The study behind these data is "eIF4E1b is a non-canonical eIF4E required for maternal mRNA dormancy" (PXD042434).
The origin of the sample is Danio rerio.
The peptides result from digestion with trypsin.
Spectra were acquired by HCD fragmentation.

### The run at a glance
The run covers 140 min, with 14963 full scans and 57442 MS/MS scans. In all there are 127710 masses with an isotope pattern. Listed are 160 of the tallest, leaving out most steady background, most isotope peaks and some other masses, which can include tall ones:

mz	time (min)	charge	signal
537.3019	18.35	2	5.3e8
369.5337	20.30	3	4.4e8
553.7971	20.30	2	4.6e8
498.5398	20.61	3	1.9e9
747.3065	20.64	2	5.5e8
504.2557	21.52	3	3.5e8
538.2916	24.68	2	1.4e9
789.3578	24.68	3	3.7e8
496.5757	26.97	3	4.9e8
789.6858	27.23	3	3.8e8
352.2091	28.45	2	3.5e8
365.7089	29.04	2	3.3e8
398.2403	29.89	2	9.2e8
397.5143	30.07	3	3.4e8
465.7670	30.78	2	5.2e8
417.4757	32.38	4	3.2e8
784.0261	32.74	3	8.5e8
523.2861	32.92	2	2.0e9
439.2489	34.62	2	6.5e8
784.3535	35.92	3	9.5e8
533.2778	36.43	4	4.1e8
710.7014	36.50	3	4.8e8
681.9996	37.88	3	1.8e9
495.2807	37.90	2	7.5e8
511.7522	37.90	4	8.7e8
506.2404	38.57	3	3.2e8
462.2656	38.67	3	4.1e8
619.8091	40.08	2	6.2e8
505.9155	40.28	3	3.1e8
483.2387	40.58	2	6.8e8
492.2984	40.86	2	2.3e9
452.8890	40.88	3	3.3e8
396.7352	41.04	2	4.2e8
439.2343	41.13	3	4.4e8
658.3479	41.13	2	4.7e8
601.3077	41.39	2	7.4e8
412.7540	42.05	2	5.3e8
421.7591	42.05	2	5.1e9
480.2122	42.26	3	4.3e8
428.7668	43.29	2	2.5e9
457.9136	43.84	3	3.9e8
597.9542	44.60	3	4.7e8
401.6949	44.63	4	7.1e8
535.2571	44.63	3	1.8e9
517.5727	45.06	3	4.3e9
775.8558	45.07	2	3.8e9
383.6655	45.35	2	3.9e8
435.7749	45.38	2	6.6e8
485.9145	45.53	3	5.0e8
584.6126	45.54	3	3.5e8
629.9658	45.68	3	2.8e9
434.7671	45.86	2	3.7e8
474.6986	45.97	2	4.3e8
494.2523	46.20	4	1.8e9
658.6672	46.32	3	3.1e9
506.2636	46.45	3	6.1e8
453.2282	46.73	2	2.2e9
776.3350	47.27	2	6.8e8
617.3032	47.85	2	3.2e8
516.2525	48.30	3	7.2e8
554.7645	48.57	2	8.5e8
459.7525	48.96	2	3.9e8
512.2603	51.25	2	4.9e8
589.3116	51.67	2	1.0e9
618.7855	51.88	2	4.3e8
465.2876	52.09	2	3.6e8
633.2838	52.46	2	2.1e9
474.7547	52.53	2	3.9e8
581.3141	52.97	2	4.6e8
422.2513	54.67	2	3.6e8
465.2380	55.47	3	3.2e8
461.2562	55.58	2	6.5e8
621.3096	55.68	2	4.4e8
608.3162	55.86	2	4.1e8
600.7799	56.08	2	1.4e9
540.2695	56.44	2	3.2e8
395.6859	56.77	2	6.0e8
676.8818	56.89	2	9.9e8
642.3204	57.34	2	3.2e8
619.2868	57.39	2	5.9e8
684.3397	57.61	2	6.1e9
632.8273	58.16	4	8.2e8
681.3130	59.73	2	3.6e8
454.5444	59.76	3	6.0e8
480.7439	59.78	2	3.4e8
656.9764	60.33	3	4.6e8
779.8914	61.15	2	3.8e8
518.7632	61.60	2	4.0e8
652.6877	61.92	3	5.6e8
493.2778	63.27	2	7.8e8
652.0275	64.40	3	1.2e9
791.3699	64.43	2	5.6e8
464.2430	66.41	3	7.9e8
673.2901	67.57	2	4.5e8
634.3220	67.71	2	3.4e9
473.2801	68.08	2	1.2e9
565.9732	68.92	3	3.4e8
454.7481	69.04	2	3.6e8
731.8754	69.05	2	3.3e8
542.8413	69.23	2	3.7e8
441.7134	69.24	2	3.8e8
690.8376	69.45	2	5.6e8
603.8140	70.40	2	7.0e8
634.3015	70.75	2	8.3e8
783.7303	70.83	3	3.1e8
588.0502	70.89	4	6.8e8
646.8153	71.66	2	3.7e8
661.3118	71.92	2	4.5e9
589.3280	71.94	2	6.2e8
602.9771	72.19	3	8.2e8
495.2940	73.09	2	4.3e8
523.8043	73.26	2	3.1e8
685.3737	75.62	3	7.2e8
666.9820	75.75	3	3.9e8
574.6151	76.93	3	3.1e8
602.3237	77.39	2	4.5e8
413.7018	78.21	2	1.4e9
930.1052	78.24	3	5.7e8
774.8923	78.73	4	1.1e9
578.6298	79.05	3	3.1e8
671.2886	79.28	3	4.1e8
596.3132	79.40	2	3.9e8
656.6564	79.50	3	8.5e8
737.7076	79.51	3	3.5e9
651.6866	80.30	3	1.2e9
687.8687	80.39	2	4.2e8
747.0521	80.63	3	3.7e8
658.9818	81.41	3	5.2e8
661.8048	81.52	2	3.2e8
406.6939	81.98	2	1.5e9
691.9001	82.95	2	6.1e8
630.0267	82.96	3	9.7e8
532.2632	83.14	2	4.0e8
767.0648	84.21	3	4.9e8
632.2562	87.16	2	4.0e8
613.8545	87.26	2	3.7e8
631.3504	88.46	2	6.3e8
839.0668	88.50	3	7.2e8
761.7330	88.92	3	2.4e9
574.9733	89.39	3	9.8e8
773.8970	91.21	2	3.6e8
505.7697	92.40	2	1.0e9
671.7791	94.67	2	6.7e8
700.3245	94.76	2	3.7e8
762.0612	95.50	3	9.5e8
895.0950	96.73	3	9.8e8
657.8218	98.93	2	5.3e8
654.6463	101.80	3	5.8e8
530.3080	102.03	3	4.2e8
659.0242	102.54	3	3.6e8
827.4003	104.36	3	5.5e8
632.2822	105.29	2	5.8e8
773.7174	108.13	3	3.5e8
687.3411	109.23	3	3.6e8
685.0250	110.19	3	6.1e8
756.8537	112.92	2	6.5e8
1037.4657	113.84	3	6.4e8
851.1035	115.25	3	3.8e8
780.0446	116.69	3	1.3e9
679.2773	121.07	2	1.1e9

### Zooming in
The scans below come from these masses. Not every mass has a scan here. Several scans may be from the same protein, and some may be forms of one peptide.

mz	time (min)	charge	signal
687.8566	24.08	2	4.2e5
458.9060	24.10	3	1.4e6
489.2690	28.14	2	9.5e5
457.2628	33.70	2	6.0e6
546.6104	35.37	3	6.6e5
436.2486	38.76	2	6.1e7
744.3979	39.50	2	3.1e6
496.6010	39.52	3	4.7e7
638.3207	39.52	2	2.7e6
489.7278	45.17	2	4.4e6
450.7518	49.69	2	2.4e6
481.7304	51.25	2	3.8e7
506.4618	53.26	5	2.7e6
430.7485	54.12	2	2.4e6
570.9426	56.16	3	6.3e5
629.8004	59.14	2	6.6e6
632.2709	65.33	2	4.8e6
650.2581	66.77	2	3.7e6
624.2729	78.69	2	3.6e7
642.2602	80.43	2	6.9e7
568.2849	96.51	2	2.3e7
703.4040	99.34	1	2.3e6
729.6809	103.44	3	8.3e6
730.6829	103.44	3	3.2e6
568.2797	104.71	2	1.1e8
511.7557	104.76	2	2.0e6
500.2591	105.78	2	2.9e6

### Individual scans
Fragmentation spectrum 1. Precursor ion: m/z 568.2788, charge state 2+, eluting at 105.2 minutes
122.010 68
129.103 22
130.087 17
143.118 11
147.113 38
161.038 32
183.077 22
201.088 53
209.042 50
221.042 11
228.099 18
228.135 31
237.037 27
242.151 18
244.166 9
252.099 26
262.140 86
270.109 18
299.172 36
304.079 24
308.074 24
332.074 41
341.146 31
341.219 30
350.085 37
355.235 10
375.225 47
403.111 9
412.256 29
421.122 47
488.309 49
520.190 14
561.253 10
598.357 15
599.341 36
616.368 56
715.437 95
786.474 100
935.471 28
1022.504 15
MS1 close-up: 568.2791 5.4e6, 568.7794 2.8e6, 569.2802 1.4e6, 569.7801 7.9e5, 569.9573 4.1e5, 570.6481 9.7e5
Rank 1: [+42.0106]-ASC[+45.9877]AVQLIDK
Probability correct: 0.90
Source protein: Eukaryotic translation initiation factor 4E-1B (eif4e1b, Q9PW28)
Assigned peaks: {"y1-H2O": 129.103, "y1-NH3": 130.087, "y1": 147.113, "b2-H2O": 183.077, "b2": 201.088, "int(SC[+45.9877]-CO)": 209.042, "int(C[+45.9877]A)": 221.042, "int(VQ)": 228.135, "int(SC[+45.9877])": 237.037, "int(QL)": 242.151, "y2": 262.140, "int(AVQ)": 299.172, "int(SC[+45.9877]A)": 308.074, "b3-H2O": 332.074, "int(VQL)": 341.219, "b3": 350.085, "int(QLI)": 355.235, "y3": 375.225, "b4-H2O": 403.111, "int(AVQL)": 412.256, "b4": 421.122, "y4": 488.309, "b5": 520.190, "y5-H2O": 598.357, "y5-NH3": 599.341, "y5": 616.368, "y6": 715.437, "y7": 786.474, "y8": 935.471, "y9": 1022.504}

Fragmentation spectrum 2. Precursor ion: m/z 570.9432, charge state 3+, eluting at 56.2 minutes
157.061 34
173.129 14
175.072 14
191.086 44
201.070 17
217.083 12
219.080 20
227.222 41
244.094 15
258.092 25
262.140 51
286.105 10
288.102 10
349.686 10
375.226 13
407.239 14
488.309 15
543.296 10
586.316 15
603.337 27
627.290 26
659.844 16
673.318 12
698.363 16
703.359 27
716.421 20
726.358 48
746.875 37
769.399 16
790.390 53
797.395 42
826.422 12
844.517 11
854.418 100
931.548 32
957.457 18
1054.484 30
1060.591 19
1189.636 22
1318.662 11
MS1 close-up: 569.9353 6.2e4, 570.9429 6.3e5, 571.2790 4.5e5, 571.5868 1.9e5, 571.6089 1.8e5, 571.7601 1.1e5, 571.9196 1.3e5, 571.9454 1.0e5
Rank 1: MSSSEEESKIDLLDK
Probability correct: 0.99
Source protein: Tyrosine--tRNA ligase, cytoplasmic (yars1, Q6TGS6)
Assigned peaks: {"int(SS-H2O)": 157.061, "int(SS)": 175.072, "a2": 191.086, "b2-H2O": 201.070, "int(SE)": 217.083, "b2": 219.080, "y2": 262.140, "b3-H2O": 288.102, "y3": 375.226, "y4": 488.309, "y5-NH3": 586.316, "y5": 603.337, "y11^2": 659.844, "y12^2": 703.359, "y6": 716.421, "y13^2": 746.875, "y14^2": 790.390, "y7": 844.517, "y8": 931.548, "y9": 1060.591, "y10": 1189.636}

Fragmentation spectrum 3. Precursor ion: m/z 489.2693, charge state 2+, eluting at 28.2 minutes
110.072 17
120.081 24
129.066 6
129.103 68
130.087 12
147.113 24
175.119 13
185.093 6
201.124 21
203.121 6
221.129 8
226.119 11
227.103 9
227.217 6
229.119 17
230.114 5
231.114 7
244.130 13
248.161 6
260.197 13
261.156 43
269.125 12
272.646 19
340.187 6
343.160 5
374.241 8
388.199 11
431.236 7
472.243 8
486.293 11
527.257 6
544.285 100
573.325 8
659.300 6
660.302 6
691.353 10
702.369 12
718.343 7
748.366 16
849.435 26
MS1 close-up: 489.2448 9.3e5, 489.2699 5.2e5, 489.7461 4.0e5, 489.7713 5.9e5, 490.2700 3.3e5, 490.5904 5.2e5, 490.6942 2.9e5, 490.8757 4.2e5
Rank 1: KFESPELK
Probability correct: 0.99
Source protein: Tyrosine--tRNA ligase, cytoplasmic (yars1, Q6TGS6)
Assigned peaks: {"F immonium": 120.081, "y1-H2O": 129.103, "y1-NH3": 130.087, "y1": 147.113, "y2": 260.197, "int(PEL)": 340.187, "y4": 486.293, "y5": 573.325, "y6": 702.369, "b6": 718.343, "y7": 849.435}

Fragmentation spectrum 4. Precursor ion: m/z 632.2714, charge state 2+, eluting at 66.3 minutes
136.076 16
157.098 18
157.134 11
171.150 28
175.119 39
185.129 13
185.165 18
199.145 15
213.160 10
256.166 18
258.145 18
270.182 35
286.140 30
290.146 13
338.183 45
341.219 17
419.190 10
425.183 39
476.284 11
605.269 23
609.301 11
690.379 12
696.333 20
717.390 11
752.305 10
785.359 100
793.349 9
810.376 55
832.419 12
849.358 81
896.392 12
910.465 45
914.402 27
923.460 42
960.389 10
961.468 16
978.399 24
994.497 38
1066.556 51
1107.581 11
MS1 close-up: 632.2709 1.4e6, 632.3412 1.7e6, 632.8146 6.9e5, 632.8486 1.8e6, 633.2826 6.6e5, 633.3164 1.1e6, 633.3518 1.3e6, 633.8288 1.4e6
Rank 1: DGIEPM(+15.99)WEDR
Probability correct: 0.99
Source protein: Eukaryotic translation initiation factor 4E-1B (eif4e1b, Q9PW28)
Assigned peaks: {"y1": 175.119, "a3": 258.145, "b3": 286.140, "y2": 290.146, "y3": 419.190, "y6^2": 425.183, "y4": 605.269, "y5": 752.305, "y6-CH4SO": 785.359, "y6": 849.358, "y7-CH4SO": 914.402, "y7-H2O": 960.389, "y7": 978.399}

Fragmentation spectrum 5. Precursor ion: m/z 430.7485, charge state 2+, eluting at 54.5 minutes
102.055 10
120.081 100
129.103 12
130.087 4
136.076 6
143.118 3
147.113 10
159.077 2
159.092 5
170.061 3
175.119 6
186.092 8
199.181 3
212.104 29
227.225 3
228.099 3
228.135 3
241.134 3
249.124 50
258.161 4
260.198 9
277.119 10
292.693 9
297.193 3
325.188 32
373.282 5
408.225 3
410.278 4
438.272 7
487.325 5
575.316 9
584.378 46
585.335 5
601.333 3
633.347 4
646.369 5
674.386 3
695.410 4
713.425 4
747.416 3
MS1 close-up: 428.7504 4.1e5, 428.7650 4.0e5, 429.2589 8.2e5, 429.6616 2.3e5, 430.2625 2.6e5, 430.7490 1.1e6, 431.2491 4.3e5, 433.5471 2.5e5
Rank 1: FEPNILK
Probability correct: 0.95
Source protein: Eukaryotic translation initiation factor 4E-1B (eif4e1b, Q9PW28)
Assigned peaks: {"E immonium": 102.055, "F immonium": 120.081, "y1-H2O": 129.103, "y1-NH3": 130.087, "y1": 147.113, "int(PN)": 212.104, "int(NI)": 228.135, "a2": 249.124, "y2": 260.198, "b2": 277.119, "y5^2": 292.693, "int(PNI)": 325.188, "y3": 373.282, "int(PNIL)": 438.272, "y4": 487.325, "y5": 584.378, "y6-H2O": 695.410, "y6": 713.425}

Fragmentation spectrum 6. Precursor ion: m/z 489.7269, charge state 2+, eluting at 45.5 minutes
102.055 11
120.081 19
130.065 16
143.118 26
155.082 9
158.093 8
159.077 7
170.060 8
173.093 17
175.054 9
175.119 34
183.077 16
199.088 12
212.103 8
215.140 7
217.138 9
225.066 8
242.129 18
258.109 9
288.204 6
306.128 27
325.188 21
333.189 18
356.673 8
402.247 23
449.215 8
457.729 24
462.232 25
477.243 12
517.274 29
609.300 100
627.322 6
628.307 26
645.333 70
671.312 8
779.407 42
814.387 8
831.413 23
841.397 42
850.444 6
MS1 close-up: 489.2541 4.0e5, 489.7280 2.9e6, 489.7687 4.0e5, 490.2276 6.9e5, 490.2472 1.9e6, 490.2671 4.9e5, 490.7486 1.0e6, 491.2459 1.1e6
Rank 1: M(+15.99)WQDNLR
Probability correct: 0.99
Source protein: Eukaryotic translation initiation factor 4E-1B (eif4e1b, Q9PW28)
Assigned peaks: {"y1-NH3": 158.093, "y1": 175.119, "y2": 288.204, "a2": 306.128, "y3": 402.247, "prec-CH4SO^2": 457.729, "y4": 517.274, "y5-H2O": 627.322, "y5-NH3": 628.307, "y5": 645.333, "y6-NH3": 814.387, "y6": 831.413}

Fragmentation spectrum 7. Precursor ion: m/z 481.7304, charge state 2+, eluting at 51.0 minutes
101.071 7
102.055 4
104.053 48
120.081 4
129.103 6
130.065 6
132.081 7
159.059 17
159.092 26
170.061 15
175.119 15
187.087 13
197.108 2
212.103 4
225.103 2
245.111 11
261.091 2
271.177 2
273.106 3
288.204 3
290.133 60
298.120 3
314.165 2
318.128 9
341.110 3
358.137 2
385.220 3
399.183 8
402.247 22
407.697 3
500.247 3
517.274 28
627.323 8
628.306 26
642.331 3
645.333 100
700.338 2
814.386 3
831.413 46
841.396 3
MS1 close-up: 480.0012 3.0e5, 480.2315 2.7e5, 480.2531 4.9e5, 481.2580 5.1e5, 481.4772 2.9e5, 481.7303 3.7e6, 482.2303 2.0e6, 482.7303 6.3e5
Relative to scan 6, the neutral mass is about 15.99 Da lighter. Recurring here: scan 6's y1, y2, y3, y4, y5 and y6.
Rank 1: MWQDNLR
Probability correct: 0.99
Source protein: Eukaryotic translation initiation factor 4E-1B (eif4e1b, Q9PW28)
Assigned peaks: {"Q immonium": 101.071, "M immonium": 104.053, "W immonium": 159.092, "y1": 175.119, "y2-NH3": 271.177, "y2": 288.204, "a2": 290.133, "y5-H2O^2": 314.165, "b2": 318.128, "int(QDN)": 358.137, "y3-NH3": 385.220, "y3": 402.247, "y6-NH3^2": 407.697, "y4-NH3": 500.247, "y4": 517.274, "y5-H2O": 627.323, "y5-NH3": 628.306, "y5": 645.333, "y6-NH3": 814.386, "y6": 831.413}

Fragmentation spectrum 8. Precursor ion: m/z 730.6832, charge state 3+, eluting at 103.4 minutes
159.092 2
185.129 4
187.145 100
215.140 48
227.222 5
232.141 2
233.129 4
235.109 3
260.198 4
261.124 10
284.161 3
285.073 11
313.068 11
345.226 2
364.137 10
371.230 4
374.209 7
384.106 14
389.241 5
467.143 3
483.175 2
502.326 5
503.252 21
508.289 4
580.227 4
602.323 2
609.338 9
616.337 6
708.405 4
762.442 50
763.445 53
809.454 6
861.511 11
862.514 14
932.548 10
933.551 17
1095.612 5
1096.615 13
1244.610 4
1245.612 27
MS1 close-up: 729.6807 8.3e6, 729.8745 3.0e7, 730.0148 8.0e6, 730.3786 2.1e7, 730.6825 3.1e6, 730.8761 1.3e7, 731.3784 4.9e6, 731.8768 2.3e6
Rank 1: IALWTSNAENC[+45.9877]ETVTYIGR picked at isotope +3
Probability correct: 0.90
Source protein: Eukaryotic translation initiation factor 4E-1B (eif4e1b, Q9PW28)
Assigned peaks: {"W immonium": 159.092, "b2": 185.129, "y2": 232.141, "y3": 345.226, "y4": 508.289, "y5": 609.338, "y6": 708.405, "y7": 809.454}

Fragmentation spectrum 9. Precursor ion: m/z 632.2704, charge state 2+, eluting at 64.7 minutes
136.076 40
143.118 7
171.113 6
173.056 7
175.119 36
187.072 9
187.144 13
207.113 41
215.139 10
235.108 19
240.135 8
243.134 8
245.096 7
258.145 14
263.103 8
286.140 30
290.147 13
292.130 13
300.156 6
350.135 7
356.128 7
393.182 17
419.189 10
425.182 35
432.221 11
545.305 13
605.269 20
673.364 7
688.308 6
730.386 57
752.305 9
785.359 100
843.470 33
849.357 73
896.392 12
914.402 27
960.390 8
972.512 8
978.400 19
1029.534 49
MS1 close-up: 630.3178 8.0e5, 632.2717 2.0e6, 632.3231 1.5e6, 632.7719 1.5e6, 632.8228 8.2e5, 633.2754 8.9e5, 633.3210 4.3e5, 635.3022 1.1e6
The same precursor as scan 4, but 2 min earlier. Recurring here: that scan's y1, y2, y3, y4, y5, y6, y6^2 and y7.
Rank 1: DGIEPM(+15.99)WEDR
Probability correct: 0.99
Source protein: Eukaryotic translation initiation factor 4E-1B (eif4e1b, Q9PW28)
Assigned peaks: {"b2": 173.056, "y1": 175.119, "a3": 258.145, "b3": 286.140, "y2": 290.147, "int(GIE)": 300.156, "y6-CH4SO^2": 393.182, "y3": 419.189, "y6^2": 425.182, "y4": 605.269, "y5-CH4SO": 688.308, "y5": 752.305, "y6-CH4SO": 785.359, "y6": 849.357, "y7-CH4SO": 914.402, "y7-H2O": 960.390, "y7": 978.400}

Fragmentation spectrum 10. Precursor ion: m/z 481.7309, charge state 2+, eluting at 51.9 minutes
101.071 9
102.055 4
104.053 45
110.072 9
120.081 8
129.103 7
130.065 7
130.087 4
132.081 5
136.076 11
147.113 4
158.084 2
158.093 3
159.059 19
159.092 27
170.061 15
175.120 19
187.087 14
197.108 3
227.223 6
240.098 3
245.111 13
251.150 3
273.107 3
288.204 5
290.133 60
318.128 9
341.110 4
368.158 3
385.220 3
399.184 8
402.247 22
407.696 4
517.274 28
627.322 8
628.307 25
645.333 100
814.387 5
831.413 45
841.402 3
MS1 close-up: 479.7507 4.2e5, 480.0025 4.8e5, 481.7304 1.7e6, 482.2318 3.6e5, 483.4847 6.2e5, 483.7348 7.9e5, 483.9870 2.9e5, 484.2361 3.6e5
Same precursor as scan 7. Recurring here: scan 7's b2, y1, y2, y3, y4, y5 and y6.
Rank 1: MWQDNLR
Probability correct: 0.99
Source protein: Eukaryotic translation initiation factor 4E-1B (eif4e1b, Q9PW28)
Assigned peaks: {"Q immonium": 101.071, "M immonium": 104.053, "y1-NH3": 158.093, "W immonium": 159.092, "y1": 175.120, "y2": 288.204, "a2": 290.133, "b2": 318.128, "y3-NH3": 385.220, "y3": 402.247, "y6-NH3^2": 407.696, "y4": 517.274, "y5-H2O": 627.322, "y5-NH3": 628.307, "y5": 645.333, "y6-NH3": 814.387, "y6": 831.413}

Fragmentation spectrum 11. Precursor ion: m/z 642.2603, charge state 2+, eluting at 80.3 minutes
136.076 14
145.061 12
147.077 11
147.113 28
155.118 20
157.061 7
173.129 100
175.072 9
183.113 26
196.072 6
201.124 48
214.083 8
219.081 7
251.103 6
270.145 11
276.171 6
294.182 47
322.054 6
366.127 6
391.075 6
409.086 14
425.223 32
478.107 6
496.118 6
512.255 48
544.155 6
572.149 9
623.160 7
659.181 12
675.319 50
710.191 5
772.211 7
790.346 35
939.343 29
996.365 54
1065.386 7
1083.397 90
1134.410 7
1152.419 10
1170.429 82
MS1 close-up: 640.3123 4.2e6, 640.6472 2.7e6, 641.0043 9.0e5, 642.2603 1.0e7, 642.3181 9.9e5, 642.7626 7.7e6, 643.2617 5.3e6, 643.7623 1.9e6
Rank 1: LSSGC[+45.9877]DYSMFK
Probability correct: 0.90
Source protein: Eukaryotic translation initiation factor 4E-1B (eif4e1b, Q9PW28)
Assigned peaks: {"Y immonium": 136.076, "int(SG)": 145.061, "int(SS-CO)": 147.077, "y1": 147.113, "int(SS-H2O)": 157.061, "a2": 173.129, "int(SS)": 175.072, "b2-H2O": 183.113, "b2": 201.124, "int(SM)": 219.081, "int(YS)": 251.103, "b3-H2O": 270.145, "y2-H2O": 276.171, "y2": 294.182, "int(GC[+45.9877]D)": 322.054, "int(SGC[+45.9877]D)": 409.086, "y3": 425.223, "y4": 512.255, "y5": 675.319, "y6": 790.346, "y7": 939.343, "y8": 996.365, "y9-H2O": 1065.386, "y9": 1083.397, "y10-H2O": 1152.419, "y10": 1170.429}

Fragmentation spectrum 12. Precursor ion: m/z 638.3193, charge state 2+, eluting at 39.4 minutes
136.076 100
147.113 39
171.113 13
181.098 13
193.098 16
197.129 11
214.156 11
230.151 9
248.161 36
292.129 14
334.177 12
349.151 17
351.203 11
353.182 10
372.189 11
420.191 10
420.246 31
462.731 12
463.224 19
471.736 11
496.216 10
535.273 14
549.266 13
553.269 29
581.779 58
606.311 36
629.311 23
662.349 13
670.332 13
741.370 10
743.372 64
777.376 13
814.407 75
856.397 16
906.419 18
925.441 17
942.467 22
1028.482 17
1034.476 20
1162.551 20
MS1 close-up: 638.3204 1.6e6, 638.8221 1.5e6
Rank 1: IGYQAHADTATK
Probability correct: 0.99
Source protein: Eukaryotic translation initiation factor 4E-1B (eif4e1b, Q9PW28)
Assigned peaks: {"Y immonium": 136.076, "y1": 147.113, "b2": 171.113, "y2-H2O": 230.151, "y2": 248.161, "int(YQ)": 292.129, "b3": 334.177, "int(GYQ)": 349.151, "y7^2": 372.189, "b8-NH3^2": 420.191, "y4": 420.246, "y9-H2O^2": 462.731, "y9-NH3^2": 463.224, "y9^2": 471.736, "y5": 535.273, "y10^2": 553.269, "y11^2": 581.779, "y6": 606.311, "prec-H2O^2": 629.311, "b6": 670.332, "b7": 741.370, "y7": 743.372, "y8": 814.407, "b8": 856.397, "y9-NH3": 925.441, "y9": 942.467, "b10": 1028.482, "y11": 1162.551}

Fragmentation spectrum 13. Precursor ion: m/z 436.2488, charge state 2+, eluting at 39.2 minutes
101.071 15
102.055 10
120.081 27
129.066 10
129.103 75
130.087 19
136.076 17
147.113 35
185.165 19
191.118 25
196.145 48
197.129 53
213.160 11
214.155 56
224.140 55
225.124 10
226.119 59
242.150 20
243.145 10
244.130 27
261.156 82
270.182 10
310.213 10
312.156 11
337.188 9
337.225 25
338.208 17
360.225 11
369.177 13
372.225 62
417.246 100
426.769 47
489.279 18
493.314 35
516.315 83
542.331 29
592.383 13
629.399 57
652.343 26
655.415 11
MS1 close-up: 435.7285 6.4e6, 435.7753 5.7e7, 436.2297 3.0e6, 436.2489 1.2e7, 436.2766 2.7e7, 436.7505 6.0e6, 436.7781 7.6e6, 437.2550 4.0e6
Rank 1: ESLGLPQK
Probability correct: 0.90
Source protein: Eukaryotic translation initiation factor 4E-1B (eif4e1b, Q9PW28)
Assigned peaks: {"Q immonium": 101.071, "a1": 102.055, "y1-H2O": 129.103, "y1-NH3": 130.087, "y1": 147.113, "b3-H2O": 312.156, "b4-H2O": 369.177, "y3": 372.225, "y5": 542.331, "y6": 655.415}
Probably co-isolated: QLIVGVNK [z=2] - b2 242.150, y2 261.156, y3 360.225, y4 417.246, y5 516.315, y6 629.399

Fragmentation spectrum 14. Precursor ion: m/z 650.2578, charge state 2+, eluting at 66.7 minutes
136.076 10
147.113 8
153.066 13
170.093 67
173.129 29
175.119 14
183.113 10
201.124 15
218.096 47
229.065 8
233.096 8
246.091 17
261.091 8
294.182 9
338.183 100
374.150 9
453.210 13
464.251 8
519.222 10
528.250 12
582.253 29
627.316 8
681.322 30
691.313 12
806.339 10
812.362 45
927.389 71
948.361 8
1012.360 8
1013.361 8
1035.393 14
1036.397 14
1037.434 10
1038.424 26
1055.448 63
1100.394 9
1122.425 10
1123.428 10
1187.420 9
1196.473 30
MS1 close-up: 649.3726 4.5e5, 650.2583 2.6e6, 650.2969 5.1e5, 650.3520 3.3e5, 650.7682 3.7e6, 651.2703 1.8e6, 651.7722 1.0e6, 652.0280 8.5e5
Compared with scan 11, this peptide measures about 15.99 Da heavier. Shared peaks include scan 11's b2, y1 and y2. Shifted by that mass: scan 11's y4 to 528.250, y5 to 691.313, y6 to 806.339, y8 to 1012.360.
Rank 1: LSSGC[+45.9877]DYSM[+15.9949]FK
Probability correct: 0.90
Source protein: Eukaryotic translation initiation factor 4E-1B (eif4e1b, Q9PW28)
Assigned peaks: {"Y immonium": 136.076, "y1": 147.113, "a2": 173.129, "b2-H2O": 183.113, "b2": 201.124, "y2": 294.182, "y4-CH4SO": 464.251, "y4": 528.250, "y5-CH4SO": 627.316, "y5": 691.313, "y6": 806.339, "y8-CH4SO": 948.361, "y8": 1012.360, "y8+i": 1013.361, "y9-CH4SO": 1035.393, "y9-CH4SO+i": 1036.397, "y10-CH4SO": 1122.425, "y10-CH4SO+i": 1123.428}

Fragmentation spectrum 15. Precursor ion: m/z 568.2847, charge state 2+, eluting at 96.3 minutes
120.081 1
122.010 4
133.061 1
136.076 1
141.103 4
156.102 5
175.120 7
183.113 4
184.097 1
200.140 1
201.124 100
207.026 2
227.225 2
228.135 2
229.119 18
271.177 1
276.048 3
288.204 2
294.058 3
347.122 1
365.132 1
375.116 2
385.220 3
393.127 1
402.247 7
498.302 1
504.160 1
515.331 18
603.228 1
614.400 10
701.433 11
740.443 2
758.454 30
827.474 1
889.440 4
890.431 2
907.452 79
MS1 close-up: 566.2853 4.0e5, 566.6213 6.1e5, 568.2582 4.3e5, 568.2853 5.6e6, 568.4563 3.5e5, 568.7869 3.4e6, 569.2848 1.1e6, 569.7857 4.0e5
Rank 1: DIC[+45.9877]GSVINIR
Probability correct: 0.90
Source protein: Eukaryotic translation initiation factor 4E-1B (eif4e1b, Q9PW28)
Assigned peaks: {"y1": 175.120, "int(IN-CO)": 200.140, "a2": 201.124, "int(C[+45.9877]G)": 207.026, "int(IN)": 228.135, "b2": 229.119, "y2-NH3": 271.177, "int(C[+45.9877]GS-H2O)": 276.048, "y2": 288.204, "int(C[+45.9877]GS)": 294.058, "y3-NH3": 385.220, "int(C[+45.9877]GSV)": 393.127, "y3": 402.247, "y4-NH3": 498.302, "b5-H2O": 504.160, "y4": 515.331, "b6-H2O": 603.228, "y5": 614.400, "y6": 701.433, "y7-H2O": 740.443, "y7": 758.454, "y8-H2O": 889.440, "y8-NH3": 890.431, "y8": 907.452}

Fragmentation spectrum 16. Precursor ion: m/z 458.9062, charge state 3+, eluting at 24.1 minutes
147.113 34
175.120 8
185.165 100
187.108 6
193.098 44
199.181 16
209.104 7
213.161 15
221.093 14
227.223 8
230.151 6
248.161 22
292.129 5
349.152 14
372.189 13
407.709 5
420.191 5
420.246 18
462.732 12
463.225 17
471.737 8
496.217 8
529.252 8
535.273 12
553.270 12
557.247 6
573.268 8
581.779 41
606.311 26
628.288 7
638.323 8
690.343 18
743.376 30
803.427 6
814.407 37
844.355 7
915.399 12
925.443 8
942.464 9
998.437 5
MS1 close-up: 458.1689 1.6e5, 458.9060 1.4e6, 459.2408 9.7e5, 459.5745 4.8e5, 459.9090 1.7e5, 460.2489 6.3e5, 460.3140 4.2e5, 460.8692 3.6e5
Compared with scan 12, this peptide measures about 99.07 Da heavier. Shared peaks include that scan's y6, y7, y7^2, y8, y9, y9^2, y10^2 and y11^2.
Rank 1: VIGYQAHADTATK
Probability correct: 0.99
Source protein: Eukaryotic translation initiation factor 4E-1B (eif4e1b, Q9PW28)
Assigned peaks: {"y1": 147.113, "a2": 185.165, "int(GY-CO)": 193.098, "int(AH)": 209.104, "b2": 213.161, "int(GY)": 221.093, "y2-H2O": 230.151, "y2": 248.161, "int(YQ)": 292.129, "int(GYQ)": 349.152, "y7^2": 372.189, "y8^2": 407.709, "int(GYQA)": 420.191, "y4": 420.246, "y9-H2O^2": 462.732, "y9-NH3^2": 463.225, "y9^2": 471.737, "y5": 535.273, "y10^2": 553.270, "y11-NH3^2": 573.268, "y11^2": 581.779, "y6": 606.311, "y12^2": 638.323, "y7": 743.376, "y8": 814.407, "y9-NH3": 925.443, "y9": 942.464}

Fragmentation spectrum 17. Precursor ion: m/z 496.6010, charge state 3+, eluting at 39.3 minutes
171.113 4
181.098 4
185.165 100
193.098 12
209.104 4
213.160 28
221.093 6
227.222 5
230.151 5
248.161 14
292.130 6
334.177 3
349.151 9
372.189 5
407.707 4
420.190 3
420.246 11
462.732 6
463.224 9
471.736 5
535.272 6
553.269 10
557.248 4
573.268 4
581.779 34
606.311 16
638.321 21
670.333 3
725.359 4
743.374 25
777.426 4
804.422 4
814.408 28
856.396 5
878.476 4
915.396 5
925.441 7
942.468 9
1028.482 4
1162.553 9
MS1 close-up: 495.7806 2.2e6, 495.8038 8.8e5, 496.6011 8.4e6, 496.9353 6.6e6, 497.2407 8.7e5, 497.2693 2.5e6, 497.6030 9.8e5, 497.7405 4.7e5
Against scan 16, the neutral mass is about 113.08 Da heavier. The peaks in common include scan 16's y7^2, y8, y8^2, y9, y9^2, y10^2, y11^2 and y12^2.
Rank 1: LVIGYQAHADTATK
Probability correct: 0.99
Source protein: Eukaryotic translation initiation factor 4E-1B (eif4e1b, Q9PW28)
Assigned peaks: {"int(IG)": 171.113, "a2": 185.165, "int(GY-CO)": 193.098, "int(AH)": 209.104, "b2": 213.160, "int(GY)": 221.093, "y2-H2O": 230.151, "y2": 248.161, "int(YQ)": 292.130, "int(IGY)": 334.177, "int(GYQ)": 349.151, "y7^2": 372.189, "y8^2": 407.707, "int(GYQA)": 420.190, "y4": 420.246, "y9-H2O^2": 462.732, "y9-NH3^2": 463.224, "y9^2": 471.736, "y5": 535.272, "y10^2": 553.269, "y11-NH3^2": 573.268, "y11^2": 581.779, "y6": 606.311, "y12^2": 638.321, "y7-H2O": 725.359, "y7": 743.374, "y8": 814.408, "y9-NH3": 925.441, "y9": 942.468, "y11": 1162.553}

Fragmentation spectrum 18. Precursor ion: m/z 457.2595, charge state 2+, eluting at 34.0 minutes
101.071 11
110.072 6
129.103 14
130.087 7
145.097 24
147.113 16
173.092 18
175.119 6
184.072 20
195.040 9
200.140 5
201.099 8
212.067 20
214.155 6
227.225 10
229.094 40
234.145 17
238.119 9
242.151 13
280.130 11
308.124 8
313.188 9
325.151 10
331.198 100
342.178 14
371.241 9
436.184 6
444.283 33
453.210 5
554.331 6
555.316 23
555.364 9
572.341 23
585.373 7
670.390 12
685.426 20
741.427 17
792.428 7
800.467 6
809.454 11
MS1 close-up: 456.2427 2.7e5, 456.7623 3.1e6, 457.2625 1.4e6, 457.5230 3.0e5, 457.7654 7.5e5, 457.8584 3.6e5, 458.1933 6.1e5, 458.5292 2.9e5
Rank 1: NNIQLPSK
Probability correct: 0.99
Source protein: Eukaryotic translation initiation factor 4E-1B (eif4e1b, Q9PW28)
Assigned peaks: {"Q immonium": 101.071, "y1-H2O": 129.103, "y1-NH3": 130.087, "y1": 147.113, "a2": 201.099, "b2-NH3": 212.067, "int(IQ-CO)": 214.155, "b2": 229.094, "y2": 234.145, "int(IQ)": 242.151, "y3-H2O": 313.188, "b3-NH3": 325.151, "y3": 331.198, "b3": 342.178, "y4": 444.283, "b4-NH3": 453.210, "y5-H2O": 554.331, "y5-NH3": 555.316, "y5": 572.341, "y6": 685.426}

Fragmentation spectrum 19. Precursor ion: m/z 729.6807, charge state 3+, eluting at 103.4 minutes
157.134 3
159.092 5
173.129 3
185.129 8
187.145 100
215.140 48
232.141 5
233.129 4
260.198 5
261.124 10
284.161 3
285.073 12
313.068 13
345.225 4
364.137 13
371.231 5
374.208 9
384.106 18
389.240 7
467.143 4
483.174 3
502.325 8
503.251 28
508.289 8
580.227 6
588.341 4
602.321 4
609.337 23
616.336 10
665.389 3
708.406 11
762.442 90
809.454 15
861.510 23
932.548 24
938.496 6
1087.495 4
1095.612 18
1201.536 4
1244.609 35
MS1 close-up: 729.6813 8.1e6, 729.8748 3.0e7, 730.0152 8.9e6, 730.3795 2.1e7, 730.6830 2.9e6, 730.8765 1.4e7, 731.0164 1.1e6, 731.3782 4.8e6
Rank 1: IALWTSNAENC[+45.9877]ETVTYIGR
Probability correct: 0.90
Source protein: Eukaryotic translation initiation factor 4E-1B (eif4e1b, Q9PW28)
Assigned peaks: {"a2": 157.134, "W immonium": 159.092, "b2": 185.129, "y2": 232.141, "y3": 345.225, "y4": 508.289, "y5": 609.337, "y6": 708.406, "y7": 809.454, "y8": 938.496, "y9": 1087.495, "y10": 1201.536}

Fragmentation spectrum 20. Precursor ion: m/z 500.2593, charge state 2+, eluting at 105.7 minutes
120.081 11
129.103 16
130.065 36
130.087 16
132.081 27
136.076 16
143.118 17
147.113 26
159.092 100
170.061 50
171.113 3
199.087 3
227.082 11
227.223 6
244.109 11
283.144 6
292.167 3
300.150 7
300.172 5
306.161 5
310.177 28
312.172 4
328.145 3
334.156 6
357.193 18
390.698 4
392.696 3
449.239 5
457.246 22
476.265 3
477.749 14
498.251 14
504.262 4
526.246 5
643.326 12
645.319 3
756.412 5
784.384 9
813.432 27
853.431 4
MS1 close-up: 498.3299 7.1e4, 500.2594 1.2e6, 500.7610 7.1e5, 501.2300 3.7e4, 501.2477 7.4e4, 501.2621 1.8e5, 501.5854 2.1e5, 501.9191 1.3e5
Rank 1: WGLWFYK
Probability correct: 0.99
Source protein: Eukaryotic translation initiation factor 4E-1B (eif4e1b, Q9PW28)
Assigned peaks: {"F immonium": 120.081, "y1-H2O": 129.103, "y1-NH3": 130.087, "Y immonium": 136.076, "int(GL-CO)": 143.118, "y1": 147.113, "W immonium": 159.092, "int(GL)": 171.113, "b2": 244.109, "y2-H2O": 292.167, "int(LW)": 300.172, "int(WF-CO)": 306.161, "y2": 310.177, "int(WF)": 334.156, "b3": 357.193, "y3": 457.246, "int(GLWF)": 504.262, "y4": 643.326, "y5": 756.412, "y6": 813.432}

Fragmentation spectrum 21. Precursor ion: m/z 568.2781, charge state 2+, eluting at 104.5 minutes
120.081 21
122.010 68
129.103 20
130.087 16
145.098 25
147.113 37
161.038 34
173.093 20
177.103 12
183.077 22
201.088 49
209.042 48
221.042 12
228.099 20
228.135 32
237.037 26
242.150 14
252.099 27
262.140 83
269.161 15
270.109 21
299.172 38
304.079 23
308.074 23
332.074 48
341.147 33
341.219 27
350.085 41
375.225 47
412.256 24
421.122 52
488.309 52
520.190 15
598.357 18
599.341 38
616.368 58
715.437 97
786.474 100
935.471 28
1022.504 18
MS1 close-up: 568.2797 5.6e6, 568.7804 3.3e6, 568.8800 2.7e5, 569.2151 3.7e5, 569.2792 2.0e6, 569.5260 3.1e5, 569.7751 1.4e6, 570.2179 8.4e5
The same precursor as scan 1. The peaks in common include that scan's y2, y3, y4, y5, y6, y7, y8 and y9.
Rank 1: [+42.0106]-ASC[+45.9877]AVQLIDK
Probability correct: 0.90
Source protein: Eukaryotic translation initiation factor 4E-1B (eif4e1b, Q9PW28)
Assigned peaks: {"y1-H2O": 129.103, "y1-NH3": 130.087, "y1": 147.113, "a2": 173.093, "b2-H2O": 183.077, "b2": 201.088, "int(SC[+45.9877]-CO)": 209.042, "int(C[+45.9877]A)": 221.042, "int(VQ)": 228.135, "int(SC[+45.9877])": 237.037, "int(QL)": 242.150, "y2": 262.140, "int(AVQ)": 299.172, "int(SC[+45.9877]A)": 308.074, "b3-H2O": 332.074, "int(VQL)": 341.219, "b3": 350.085, "y3": 375.225, "int(AVQL)": 412.256, "b4": 421.122, "y4": 488.309, "b5": 520.190, "y5-H2O": 598.357, "y5-NH3": 599.341, "y5": 616.368, "y6": 715.437, "y7": 786.474, "y8": 935.471, "y9": 1022.504}

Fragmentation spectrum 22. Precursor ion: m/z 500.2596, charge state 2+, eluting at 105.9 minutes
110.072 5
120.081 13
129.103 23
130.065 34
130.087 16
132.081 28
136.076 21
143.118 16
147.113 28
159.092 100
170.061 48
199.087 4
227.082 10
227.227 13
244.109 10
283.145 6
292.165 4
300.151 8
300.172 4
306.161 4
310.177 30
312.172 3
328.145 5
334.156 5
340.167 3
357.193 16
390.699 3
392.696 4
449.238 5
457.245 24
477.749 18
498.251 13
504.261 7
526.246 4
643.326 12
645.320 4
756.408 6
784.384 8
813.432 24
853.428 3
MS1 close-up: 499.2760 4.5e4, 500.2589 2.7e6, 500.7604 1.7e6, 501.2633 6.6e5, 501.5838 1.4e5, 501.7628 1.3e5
The same precursor as scan 20 and at about the same time. Shared peaks include scan 20's b2, b3, y1, y2, y3, y4, y5 and y6.
Rank 1: WGLWFYK
Probability correct: 0.99
Source protein: Eukaryotic translation initiation factor 4E-1B (eif4e1b, Q9PW28)
Assigned peaks: {"F immonium": 120.081, "y1-H2O": 129.103, "y1-NH3": 130.087, "Y immonium": 136.076, "y1": 147.113, "W immonium": 159.092, "b2": 244.109, "y2-H2O": 292.165, "int(LW)": 300.172, "int(WF-CO)": 306.161, "y2": 310.177, "int(WF)": 334.156, "b3": 357.193, "y3": 457.245, "int(GLWF)": 504.261, "y4": 643.326, "y5": 756.408, "y6": 813.432}

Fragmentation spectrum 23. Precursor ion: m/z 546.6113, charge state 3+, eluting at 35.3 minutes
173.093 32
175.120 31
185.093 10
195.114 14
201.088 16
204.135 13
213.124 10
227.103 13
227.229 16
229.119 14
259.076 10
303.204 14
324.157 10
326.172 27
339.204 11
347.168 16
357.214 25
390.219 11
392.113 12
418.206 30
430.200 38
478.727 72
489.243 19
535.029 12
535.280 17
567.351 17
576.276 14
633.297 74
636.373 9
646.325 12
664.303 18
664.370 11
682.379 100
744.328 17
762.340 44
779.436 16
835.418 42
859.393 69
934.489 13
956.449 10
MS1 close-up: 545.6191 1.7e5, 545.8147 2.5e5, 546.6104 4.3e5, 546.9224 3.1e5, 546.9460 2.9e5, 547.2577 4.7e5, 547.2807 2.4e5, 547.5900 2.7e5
Rank 1: KVEPLDPPEGSAAGDR
Probability correct: 0.99
Source protein: Tyrosine--tRNA ligase, cytoplasmic (yars1, Q6TGS6)
Assigned peaks: {"y1": 175.120, "int(PP)": 195.114, "int(EP)": 227.103, "int(VE)": 229.119, "int(PPE)": 324.157, "int(VEP)": 326.172, "b3-H2O": 339.204, "y3": 347.168, "b3": 357.214, "b7^2": 390.219, "y4": 418.206, "y9^2": 430.200, "y10^2": 478.727, "y5": 489.243, "b5": 567.351, "y6": 576.276, "y7": 633.297, "b6-H2O": 664.370, "b6": 682.379, "y8-H2O": 744.328, "y8": 762.340, "b7": 779.436, "y9": 859.393, "y10": 956.449}

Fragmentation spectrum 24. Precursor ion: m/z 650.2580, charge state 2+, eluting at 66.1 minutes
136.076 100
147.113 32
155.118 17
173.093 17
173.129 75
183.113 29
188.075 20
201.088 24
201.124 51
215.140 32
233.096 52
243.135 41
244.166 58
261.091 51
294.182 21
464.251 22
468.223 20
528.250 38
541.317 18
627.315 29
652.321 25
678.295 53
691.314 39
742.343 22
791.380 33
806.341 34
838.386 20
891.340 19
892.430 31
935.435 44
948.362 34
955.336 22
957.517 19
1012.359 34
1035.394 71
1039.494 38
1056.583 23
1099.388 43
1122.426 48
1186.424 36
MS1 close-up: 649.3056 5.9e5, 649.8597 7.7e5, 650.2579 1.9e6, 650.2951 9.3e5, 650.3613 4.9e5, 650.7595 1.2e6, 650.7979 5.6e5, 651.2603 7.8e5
The same precursor as scan 14. Shared peaks include scan 14's b2, y1, y2, y4, y5, y6 and y8.
Rank 1: LSSGC[+45.9877]DYSM[+15.9949]FK
Probability correct: 0.90
Source protein: Eukaryotic translation initiation factor 4E-1B (eif4e1b, Q9PW28)
Assigned peaks: {"Y immonium": 136.076, "y1": 147.113, "a2": 173.129, "b2-H2O": 183.113, "b2": 201.124, "y2": 294.182, "y4-CH4SO": 464.251, "y4": 528.250, "y5-CH4SO": 627.315, "y5": 691.314, "y6-CH4SO": 742.343, "y6": 806.341, "y7-CH4SO": 891.340, "y8-CH4SO": 948.362, "y7": 955.336, "y8": 1012.359, "y9-CH4SO": 1035.394, "y9": 1099.388, "y10-CH4SO": 1122.426, "y10": 1186.424}

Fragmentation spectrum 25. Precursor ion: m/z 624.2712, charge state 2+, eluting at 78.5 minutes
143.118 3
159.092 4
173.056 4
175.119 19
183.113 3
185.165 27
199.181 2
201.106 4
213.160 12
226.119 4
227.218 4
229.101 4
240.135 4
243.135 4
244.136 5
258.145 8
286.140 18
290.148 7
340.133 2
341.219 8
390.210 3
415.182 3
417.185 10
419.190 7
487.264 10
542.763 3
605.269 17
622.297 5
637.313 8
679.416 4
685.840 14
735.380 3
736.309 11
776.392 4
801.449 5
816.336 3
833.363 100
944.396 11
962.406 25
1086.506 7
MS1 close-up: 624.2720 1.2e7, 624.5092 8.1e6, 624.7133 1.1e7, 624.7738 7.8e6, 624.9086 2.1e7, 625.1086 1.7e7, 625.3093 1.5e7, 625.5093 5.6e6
Against scan 9, the neutral mass is about 16.00 Da lighter. Recurring here: scan 9's b2, b3, y1, y2, y3 and y4. Shifted by that mass, divided by the ion's charge: that scan's y5 to 736.309, y6 to 833.363, y6^2 to 417.185, y7 to 962.406.
Rank 1: DGIEPMWEDR
Probability correct: 0.99
Source protein: Eukaryotic translation initiation factor 4E-1B (eif4e1b, Q9PW28)
Assigned peaks: {"W immonium": 159.092, "b2": 173.056, "y1": 175.119, "int(PM-CO)": 201.106, "int(PM)": 229.101, "int(IE)": 243.135, "a3": 258.145, "b3": 286.140, "y2": 290.148, "b4": 415.182, "y6^2": 417.185, "y3": 419.190, "y4": 605.269, "y5": 736.309, "y6-NH3": 816.336, "y6": 833.363, "y7-H2O": 944.396, "y7": 962.406}

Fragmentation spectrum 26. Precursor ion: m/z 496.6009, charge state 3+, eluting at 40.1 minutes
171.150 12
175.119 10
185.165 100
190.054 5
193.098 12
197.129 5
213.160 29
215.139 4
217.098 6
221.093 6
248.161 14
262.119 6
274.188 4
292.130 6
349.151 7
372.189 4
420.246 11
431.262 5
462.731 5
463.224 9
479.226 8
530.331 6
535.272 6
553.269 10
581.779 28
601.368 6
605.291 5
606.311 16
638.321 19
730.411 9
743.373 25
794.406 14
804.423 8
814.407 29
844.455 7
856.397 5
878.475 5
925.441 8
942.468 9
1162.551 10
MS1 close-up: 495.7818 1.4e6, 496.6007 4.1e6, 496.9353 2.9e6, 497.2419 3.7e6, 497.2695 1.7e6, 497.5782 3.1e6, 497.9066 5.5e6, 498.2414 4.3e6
The same precursor as scan 17. Shared peaks include scan 17's y7, y7^2, y8, y9, y10^2, y11, y11^2 and y12^2.
Rank 1: LVIGYQAHADTATK
Probability correct: 0.99
Source protein: Eukaryotic translation initiation factor 4E-1B (eif4e1b, Q9PW28)
Assigned peaks: {"a2": 185.165, "int(GY-CO)": 193.098, "b2": 213.160, "int(GY)": 221.093, "y2": 248.161, "int(YQ)": 292.130, "int(GYQ)": 349.151, "y7^2": 372.189, "y4": 420.246, "y9-H2O^2": 462.731, "y9-NH3^2": 463.224, "y5": 535.272, "y10^2": 553.269, "y11^2": 581.779, "y6": 606.311, "y12^2": 638.321, "y7": 743.373, "y8": 814.407, "y9-NH3": 925.441, "y9": 942.468, "y11": 1162.551}

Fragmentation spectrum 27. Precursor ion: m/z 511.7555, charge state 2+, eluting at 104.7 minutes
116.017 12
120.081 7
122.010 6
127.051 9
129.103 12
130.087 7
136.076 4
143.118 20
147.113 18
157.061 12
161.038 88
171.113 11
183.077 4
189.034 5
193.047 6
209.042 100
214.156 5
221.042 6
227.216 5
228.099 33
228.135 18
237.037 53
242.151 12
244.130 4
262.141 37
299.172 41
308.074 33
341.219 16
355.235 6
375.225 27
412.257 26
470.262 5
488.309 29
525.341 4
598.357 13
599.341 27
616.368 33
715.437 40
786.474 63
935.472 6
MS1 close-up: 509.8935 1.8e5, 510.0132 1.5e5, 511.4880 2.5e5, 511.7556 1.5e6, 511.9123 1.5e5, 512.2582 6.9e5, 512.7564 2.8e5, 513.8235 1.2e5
Against scan 21, this peptide measures about 113.05 Da lighter. The peaks in common include scan 21's y1, y2, y3, y4, y5, y6, y7 and y8. Shifted by that mass: scan 21's b3 to 237.037 (b2 here), b4 to 308.074 (b3 here).
Rank 1: SC[+45.9877]AVQLIDK
Probability correct: 0.90
Source protein: Eukaryotic translation initiation factor 4E-1B (eif4e1b, Q9PW28)
Assigned peaks: {"y1-H2O": 129.103, "y1-NH3": 130.087, "int(AV-CO)": 143.118, "y1": 147.113, "int(AV)": 171.113, "int(C[+45.9877]A-CO)": 193.047, "a2": 209.042, "int(QL-CO)": 214.156, "int(C[+45.9877]A)": 221.042, "int(VQ)": 228.135, "b2": 237.037, "int(QL)": 242.151, "y2-H2O": 244.130, "y2": 262.141, "int(AVQ)": 299.172, "b3": 308.074, "int(VQL)": 341.219, "int(QLI)": 355.235, "y3": 375.225, "int(AVQL)": 412.257, "int(QLID)": 470.262, "y4": 488.309, "y5-H2O": 598.357, "y5-NH3": 599.341, "y5": 616.368, "y6": 715.437, "y7": 786.474, "y8": 935.472}

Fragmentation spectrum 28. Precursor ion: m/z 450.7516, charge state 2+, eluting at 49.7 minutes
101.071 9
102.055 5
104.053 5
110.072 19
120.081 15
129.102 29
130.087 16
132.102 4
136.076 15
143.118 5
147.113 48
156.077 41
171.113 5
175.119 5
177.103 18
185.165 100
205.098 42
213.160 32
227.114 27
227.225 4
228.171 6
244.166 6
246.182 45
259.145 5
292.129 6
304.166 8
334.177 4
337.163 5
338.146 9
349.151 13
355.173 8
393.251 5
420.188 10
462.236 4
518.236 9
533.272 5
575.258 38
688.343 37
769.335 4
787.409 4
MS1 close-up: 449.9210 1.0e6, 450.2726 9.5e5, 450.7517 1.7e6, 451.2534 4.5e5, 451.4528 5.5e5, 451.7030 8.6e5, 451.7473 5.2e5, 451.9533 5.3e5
Compared with scan 26, this peptide measures about 587.29 Da lighter. Shared peaks include that scan's b2. Shifted by that mass: scan 26's y7 to 156.077 (y1 here), y8 to 227.114 (y2 here), y9 to 355.173 (y3 here), y11 to 575.258 (y5 here).
Rank 1: LVIGYQAH
Probability correct: 0.99
Source protein: Eukaryotic translation initiation factor 4E-1B (eif4e1b, Q9PW28)
Assigned peaks: {"Q immonium": 101.071, "H immonium": 110.072, "Y immonium": 136.076, "int(IG-CO)": 143.118, "y1": 156.077, "int(IG)": 171.113, "a2": 185.165, "b2": 213.160, "y2": 227.114, "int(YQ)": 292.129, "int(IGY)": 334.177, "y3-H2O": 337.163, "y3-NH3": 338.146, "int(GYQ)": 349.151, "y3": 355.173, "int(GYQA)": 420.188, "int(IGYQ)": 462.236, "y4": 518.236, "y5": 575.258, "y6": 688.343, "y7": 787.409}

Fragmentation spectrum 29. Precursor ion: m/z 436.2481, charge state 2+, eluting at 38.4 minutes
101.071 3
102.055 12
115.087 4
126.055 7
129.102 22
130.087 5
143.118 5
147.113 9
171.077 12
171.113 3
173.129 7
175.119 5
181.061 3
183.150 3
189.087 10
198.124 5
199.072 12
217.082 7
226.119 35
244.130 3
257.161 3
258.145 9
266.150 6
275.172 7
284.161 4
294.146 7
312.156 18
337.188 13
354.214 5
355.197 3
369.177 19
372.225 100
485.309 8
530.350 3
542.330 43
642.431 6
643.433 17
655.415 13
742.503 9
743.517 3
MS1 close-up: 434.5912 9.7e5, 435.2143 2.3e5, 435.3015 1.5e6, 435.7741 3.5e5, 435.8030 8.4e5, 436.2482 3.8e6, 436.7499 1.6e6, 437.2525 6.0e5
The same precursor as scan 13. Shared peaks include scan 13's y1, y3, y5 and y6.
Rank 1: ESLGLPQK
Probability correct: 0.99
Source protein: Eukaryotic translation initiation factor 4E-1B (eif4e1b, Q9PW28)
Assigned peaks: {"Q immonium": 101.071, "a1": 102.055, "y1-H2O": 129.102, "y1-NH3": 130.087, "int(LG-CO)": 143.118, "y1": 147.113, "int(LG)": 171.113, "a2": 189.087, "int(PQ-CO)": 198.124, "b2-H2O": 199.072, "b2": 217.082, "int(PQ)": 226.119, "y2-H2O": 257.161, "y2-NH3": 258.145, "y2": 275.172, "b3-H2O": 312.156, "y3-H2O": 354.214, "y3-NH3": 355.197, "b4-H2O": 369.177, "y3": 372.225, "y4": 485.309, "y5": 542.330, "y6": 655.415}

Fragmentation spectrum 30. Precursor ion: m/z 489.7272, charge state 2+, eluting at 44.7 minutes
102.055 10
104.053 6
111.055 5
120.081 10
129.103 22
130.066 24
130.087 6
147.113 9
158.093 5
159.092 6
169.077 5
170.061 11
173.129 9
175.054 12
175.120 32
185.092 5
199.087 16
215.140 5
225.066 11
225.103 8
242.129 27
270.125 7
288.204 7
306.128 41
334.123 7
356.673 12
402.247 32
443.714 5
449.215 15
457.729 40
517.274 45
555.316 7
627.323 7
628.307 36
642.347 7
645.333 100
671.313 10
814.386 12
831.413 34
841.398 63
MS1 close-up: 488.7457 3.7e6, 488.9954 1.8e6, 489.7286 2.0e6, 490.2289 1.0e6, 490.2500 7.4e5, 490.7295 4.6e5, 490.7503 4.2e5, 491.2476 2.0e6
The same precursor as scan 6. The peaks in common include that scan's y1, y2, y3, y4, y5 and y6.
Rank 1: M(+15.99)WQDNLR
Probability correct: 0.99
Source protein: Eukaryotic translation initiation factor 4E-1B (eif4e1b, Q9PW28)
Assigned peaks: {"M immonium": 104.053, "y1-NH3": 158.093, "W immonium": 159.092, "y1": 175.120, "b2-CH4SO": 270.125, "y2": 288.204, "a2": 306.128, "b2": 334.123, "y3": 402.247, "prec-CH4SO^2": 457.729, "y4": 517.274, "y5-H2O": 627.323, "y5-NH3": 628.307, "y5": 645.333, "y6-NH3": 814.386, "y6": 831.413}

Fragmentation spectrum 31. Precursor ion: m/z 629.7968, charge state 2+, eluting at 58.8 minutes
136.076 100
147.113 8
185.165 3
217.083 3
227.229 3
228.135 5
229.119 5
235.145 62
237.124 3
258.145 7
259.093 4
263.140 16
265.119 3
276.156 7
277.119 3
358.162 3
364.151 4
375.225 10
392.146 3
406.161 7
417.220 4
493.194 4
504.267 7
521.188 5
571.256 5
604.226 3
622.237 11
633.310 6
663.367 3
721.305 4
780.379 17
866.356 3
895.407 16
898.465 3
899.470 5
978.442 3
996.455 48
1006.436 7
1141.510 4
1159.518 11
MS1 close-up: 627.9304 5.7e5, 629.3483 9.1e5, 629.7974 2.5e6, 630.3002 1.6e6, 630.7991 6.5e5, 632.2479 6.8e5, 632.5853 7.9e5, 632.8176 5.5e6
Rank 1: VYTDFEEVEK
Probability correct: 0.99
Source protein: Tyrosine--tRNA ligase, cytoplasmic (yars1, Q6TGS6)
Assigned peaks: {"Y immonium": 136.076, "y1": 147.113, "int(TD)": 217.083, "int(EV)": 229.119, "a2": 235.145, "int(YT-CO)": 237.124, "y2-H2O": 258.145, "int(EE)": 259.093, "b2": 263.140, "int(YT)": 265.119, "y2": 276.156, "int(FE)": 277.119, "int(EEV)": 358.162, "int(TDF)": 364.151, "y3": 375.225, "int(DFE)": 392.146, "int(FEE)": 406.161, "int(TDFE)": 493.194, "y4": 504.267, "int(DFEE)": 521.188, "y9-H2O^2": 571.256, "y5": 633.310, "y6": 780.379, "b7-H2O": 866.356, "y7": 895.407, "y8-H2O": 978.442, "y8": 996.455, "y9-H2O": 1141.510, "y9": 1159.518}

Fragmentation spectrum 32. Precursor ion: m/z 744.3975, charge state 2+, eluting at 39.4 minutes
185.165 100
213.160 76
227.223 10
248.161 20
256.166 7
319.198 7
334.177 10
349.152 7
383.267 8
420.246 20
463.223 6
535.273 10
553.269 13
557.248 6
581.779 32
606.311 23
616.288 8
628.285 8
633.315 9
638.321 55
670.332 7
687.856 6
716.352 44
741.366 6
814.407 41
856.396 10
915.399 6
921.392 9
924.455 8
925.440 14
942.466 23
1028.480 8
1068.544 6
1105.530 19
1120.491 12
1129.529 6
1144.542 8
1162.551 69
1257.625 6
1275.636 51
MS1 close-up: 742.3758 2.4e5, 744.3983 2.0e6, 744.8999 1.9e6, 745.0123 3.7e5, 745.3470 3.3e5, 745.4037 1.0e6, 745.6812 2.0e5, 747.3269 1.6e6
Same neutral mass as scan 26, in a different charge state. Shared peaks include that scan's y5, y6, y8, y9, y10^2, y11, y11^2 and y12^2.
Rank 1: LVIGYQAHADTATK
Probability correct: 0.99
Source protein: Eukaryotic translation initiation factor 4E-1B (eif4e1b, Q9PW28)
Assigned peaks: {"a2": 185.165, "b2": 213.160, "y2": 248.161, "y3": 319.198, "int(IGY)": 334.177, "int(GYQ)": 349.152, "b4": 383.267, "y4": 420.246, "y9-NH3^2": 463.223, "y5": 535.273, "y10^2": 553.269, "y11^2": 581.779, "y6": 606.311, "y12^2": 638.321, "y13^2": 687.856, "y8": 814.407, "y9-H2O": 924.455, "y9-NH3": 925.440, "y9": 942.466, "b10": 1068.544, "y10": 1105.530, "y11-H2O": 1144.542, "y11": 1162.551, "y12-H2O": 1257.625, "y12": 1275.636}

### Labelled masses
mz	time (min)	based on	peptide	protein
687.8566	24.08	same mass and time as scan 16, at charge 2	VIGYQAHADTATK	eif4e1b
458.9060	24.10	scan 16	VIGYQAHADTATK	eif4e1b
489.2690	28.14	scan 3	KFESPELK	yars1
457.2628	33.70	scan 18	NNIQLPSK	eif4e1b
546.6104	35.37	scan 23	KVEPLDPPEGSAAGDR	yars1
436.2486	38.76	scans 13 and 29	ESLGLPQK	eif4e1b
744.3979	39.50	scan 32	LVIGYQAHADTATK	eif4e1b
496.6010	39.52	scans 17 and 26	LVIGYQAHADTATK	eif4e1b
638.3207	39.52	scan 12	IGYQAHADTATK	eif4e1b
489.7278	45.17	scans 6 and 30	M(+15.99)WQDNLR	eif4e1b
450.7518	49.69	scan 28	LVIGYQAH	eif4e1b
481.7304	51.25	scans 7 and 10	MWQDNLR	eif4e1b
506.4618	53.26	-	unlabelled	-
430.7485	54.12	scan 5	FEPNILK	eif4e1b
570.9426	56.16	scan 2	MSSSEEESKIDLLDK	yars1
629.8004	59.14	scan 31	VYTDFEEVEK	yars1
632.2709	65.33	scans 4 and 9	DGIEPM(+15.99)WEDR	eif4e1b
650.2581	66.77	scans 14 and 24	LSSGC[+45.9877]DYSM[+15.9949]FK	eif4e1b
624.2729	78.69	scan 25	DGIEPMWEDR	eif4e1b
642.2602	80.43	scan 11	LSSGC[+45.9877]DYSMFK	eif4e1b
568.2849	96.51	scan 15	DIC[+45.9877]GSVINIR	eif4e1b
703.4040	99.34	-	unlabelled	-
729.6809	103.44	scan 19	IALWTSNAENC[+45.9877]ETVTYIGR	eif4e1b
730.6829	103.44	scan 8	IALWTSNAENC[+45.9877]ETVTYIGR picked at isotope +3	eif4e1b
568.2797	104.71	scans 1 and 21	[+42.0106]-ASC[+45.9877]AVQLIDK	eif4e1b
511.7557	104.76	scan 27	SC[+45.9877]AVQLIDK	eif4e1b
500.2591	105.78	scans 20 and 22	WGLWFYK	eif4e1b

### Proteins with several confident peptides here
- Scans 1, 4, 5, 6, 7, 8, 9, 10, 11, 12, 13, 14, 15, 16, 17, 18, 19, 20, 21, 22, 24, 25, 26, 27, 28, 29, 30 and 32: 15 peptides of Eukaryotic translation initiation factor 4E-1B (eif4e1b, Q9PW28). These scans cover residues 2-11, 22-28, 40-46, 52-58, 74-102, 145-154, 160-178 and 182-203 of its 214 residues.
- Scans 2, 3, 23 and 31: 4 peptides of Tyrosine--tRNA ligase, cytoplasmic (yars1, Q6TGS6). These scans cover residues 223-237, 288-297, 327-334 and 452-467 of its 529 residues.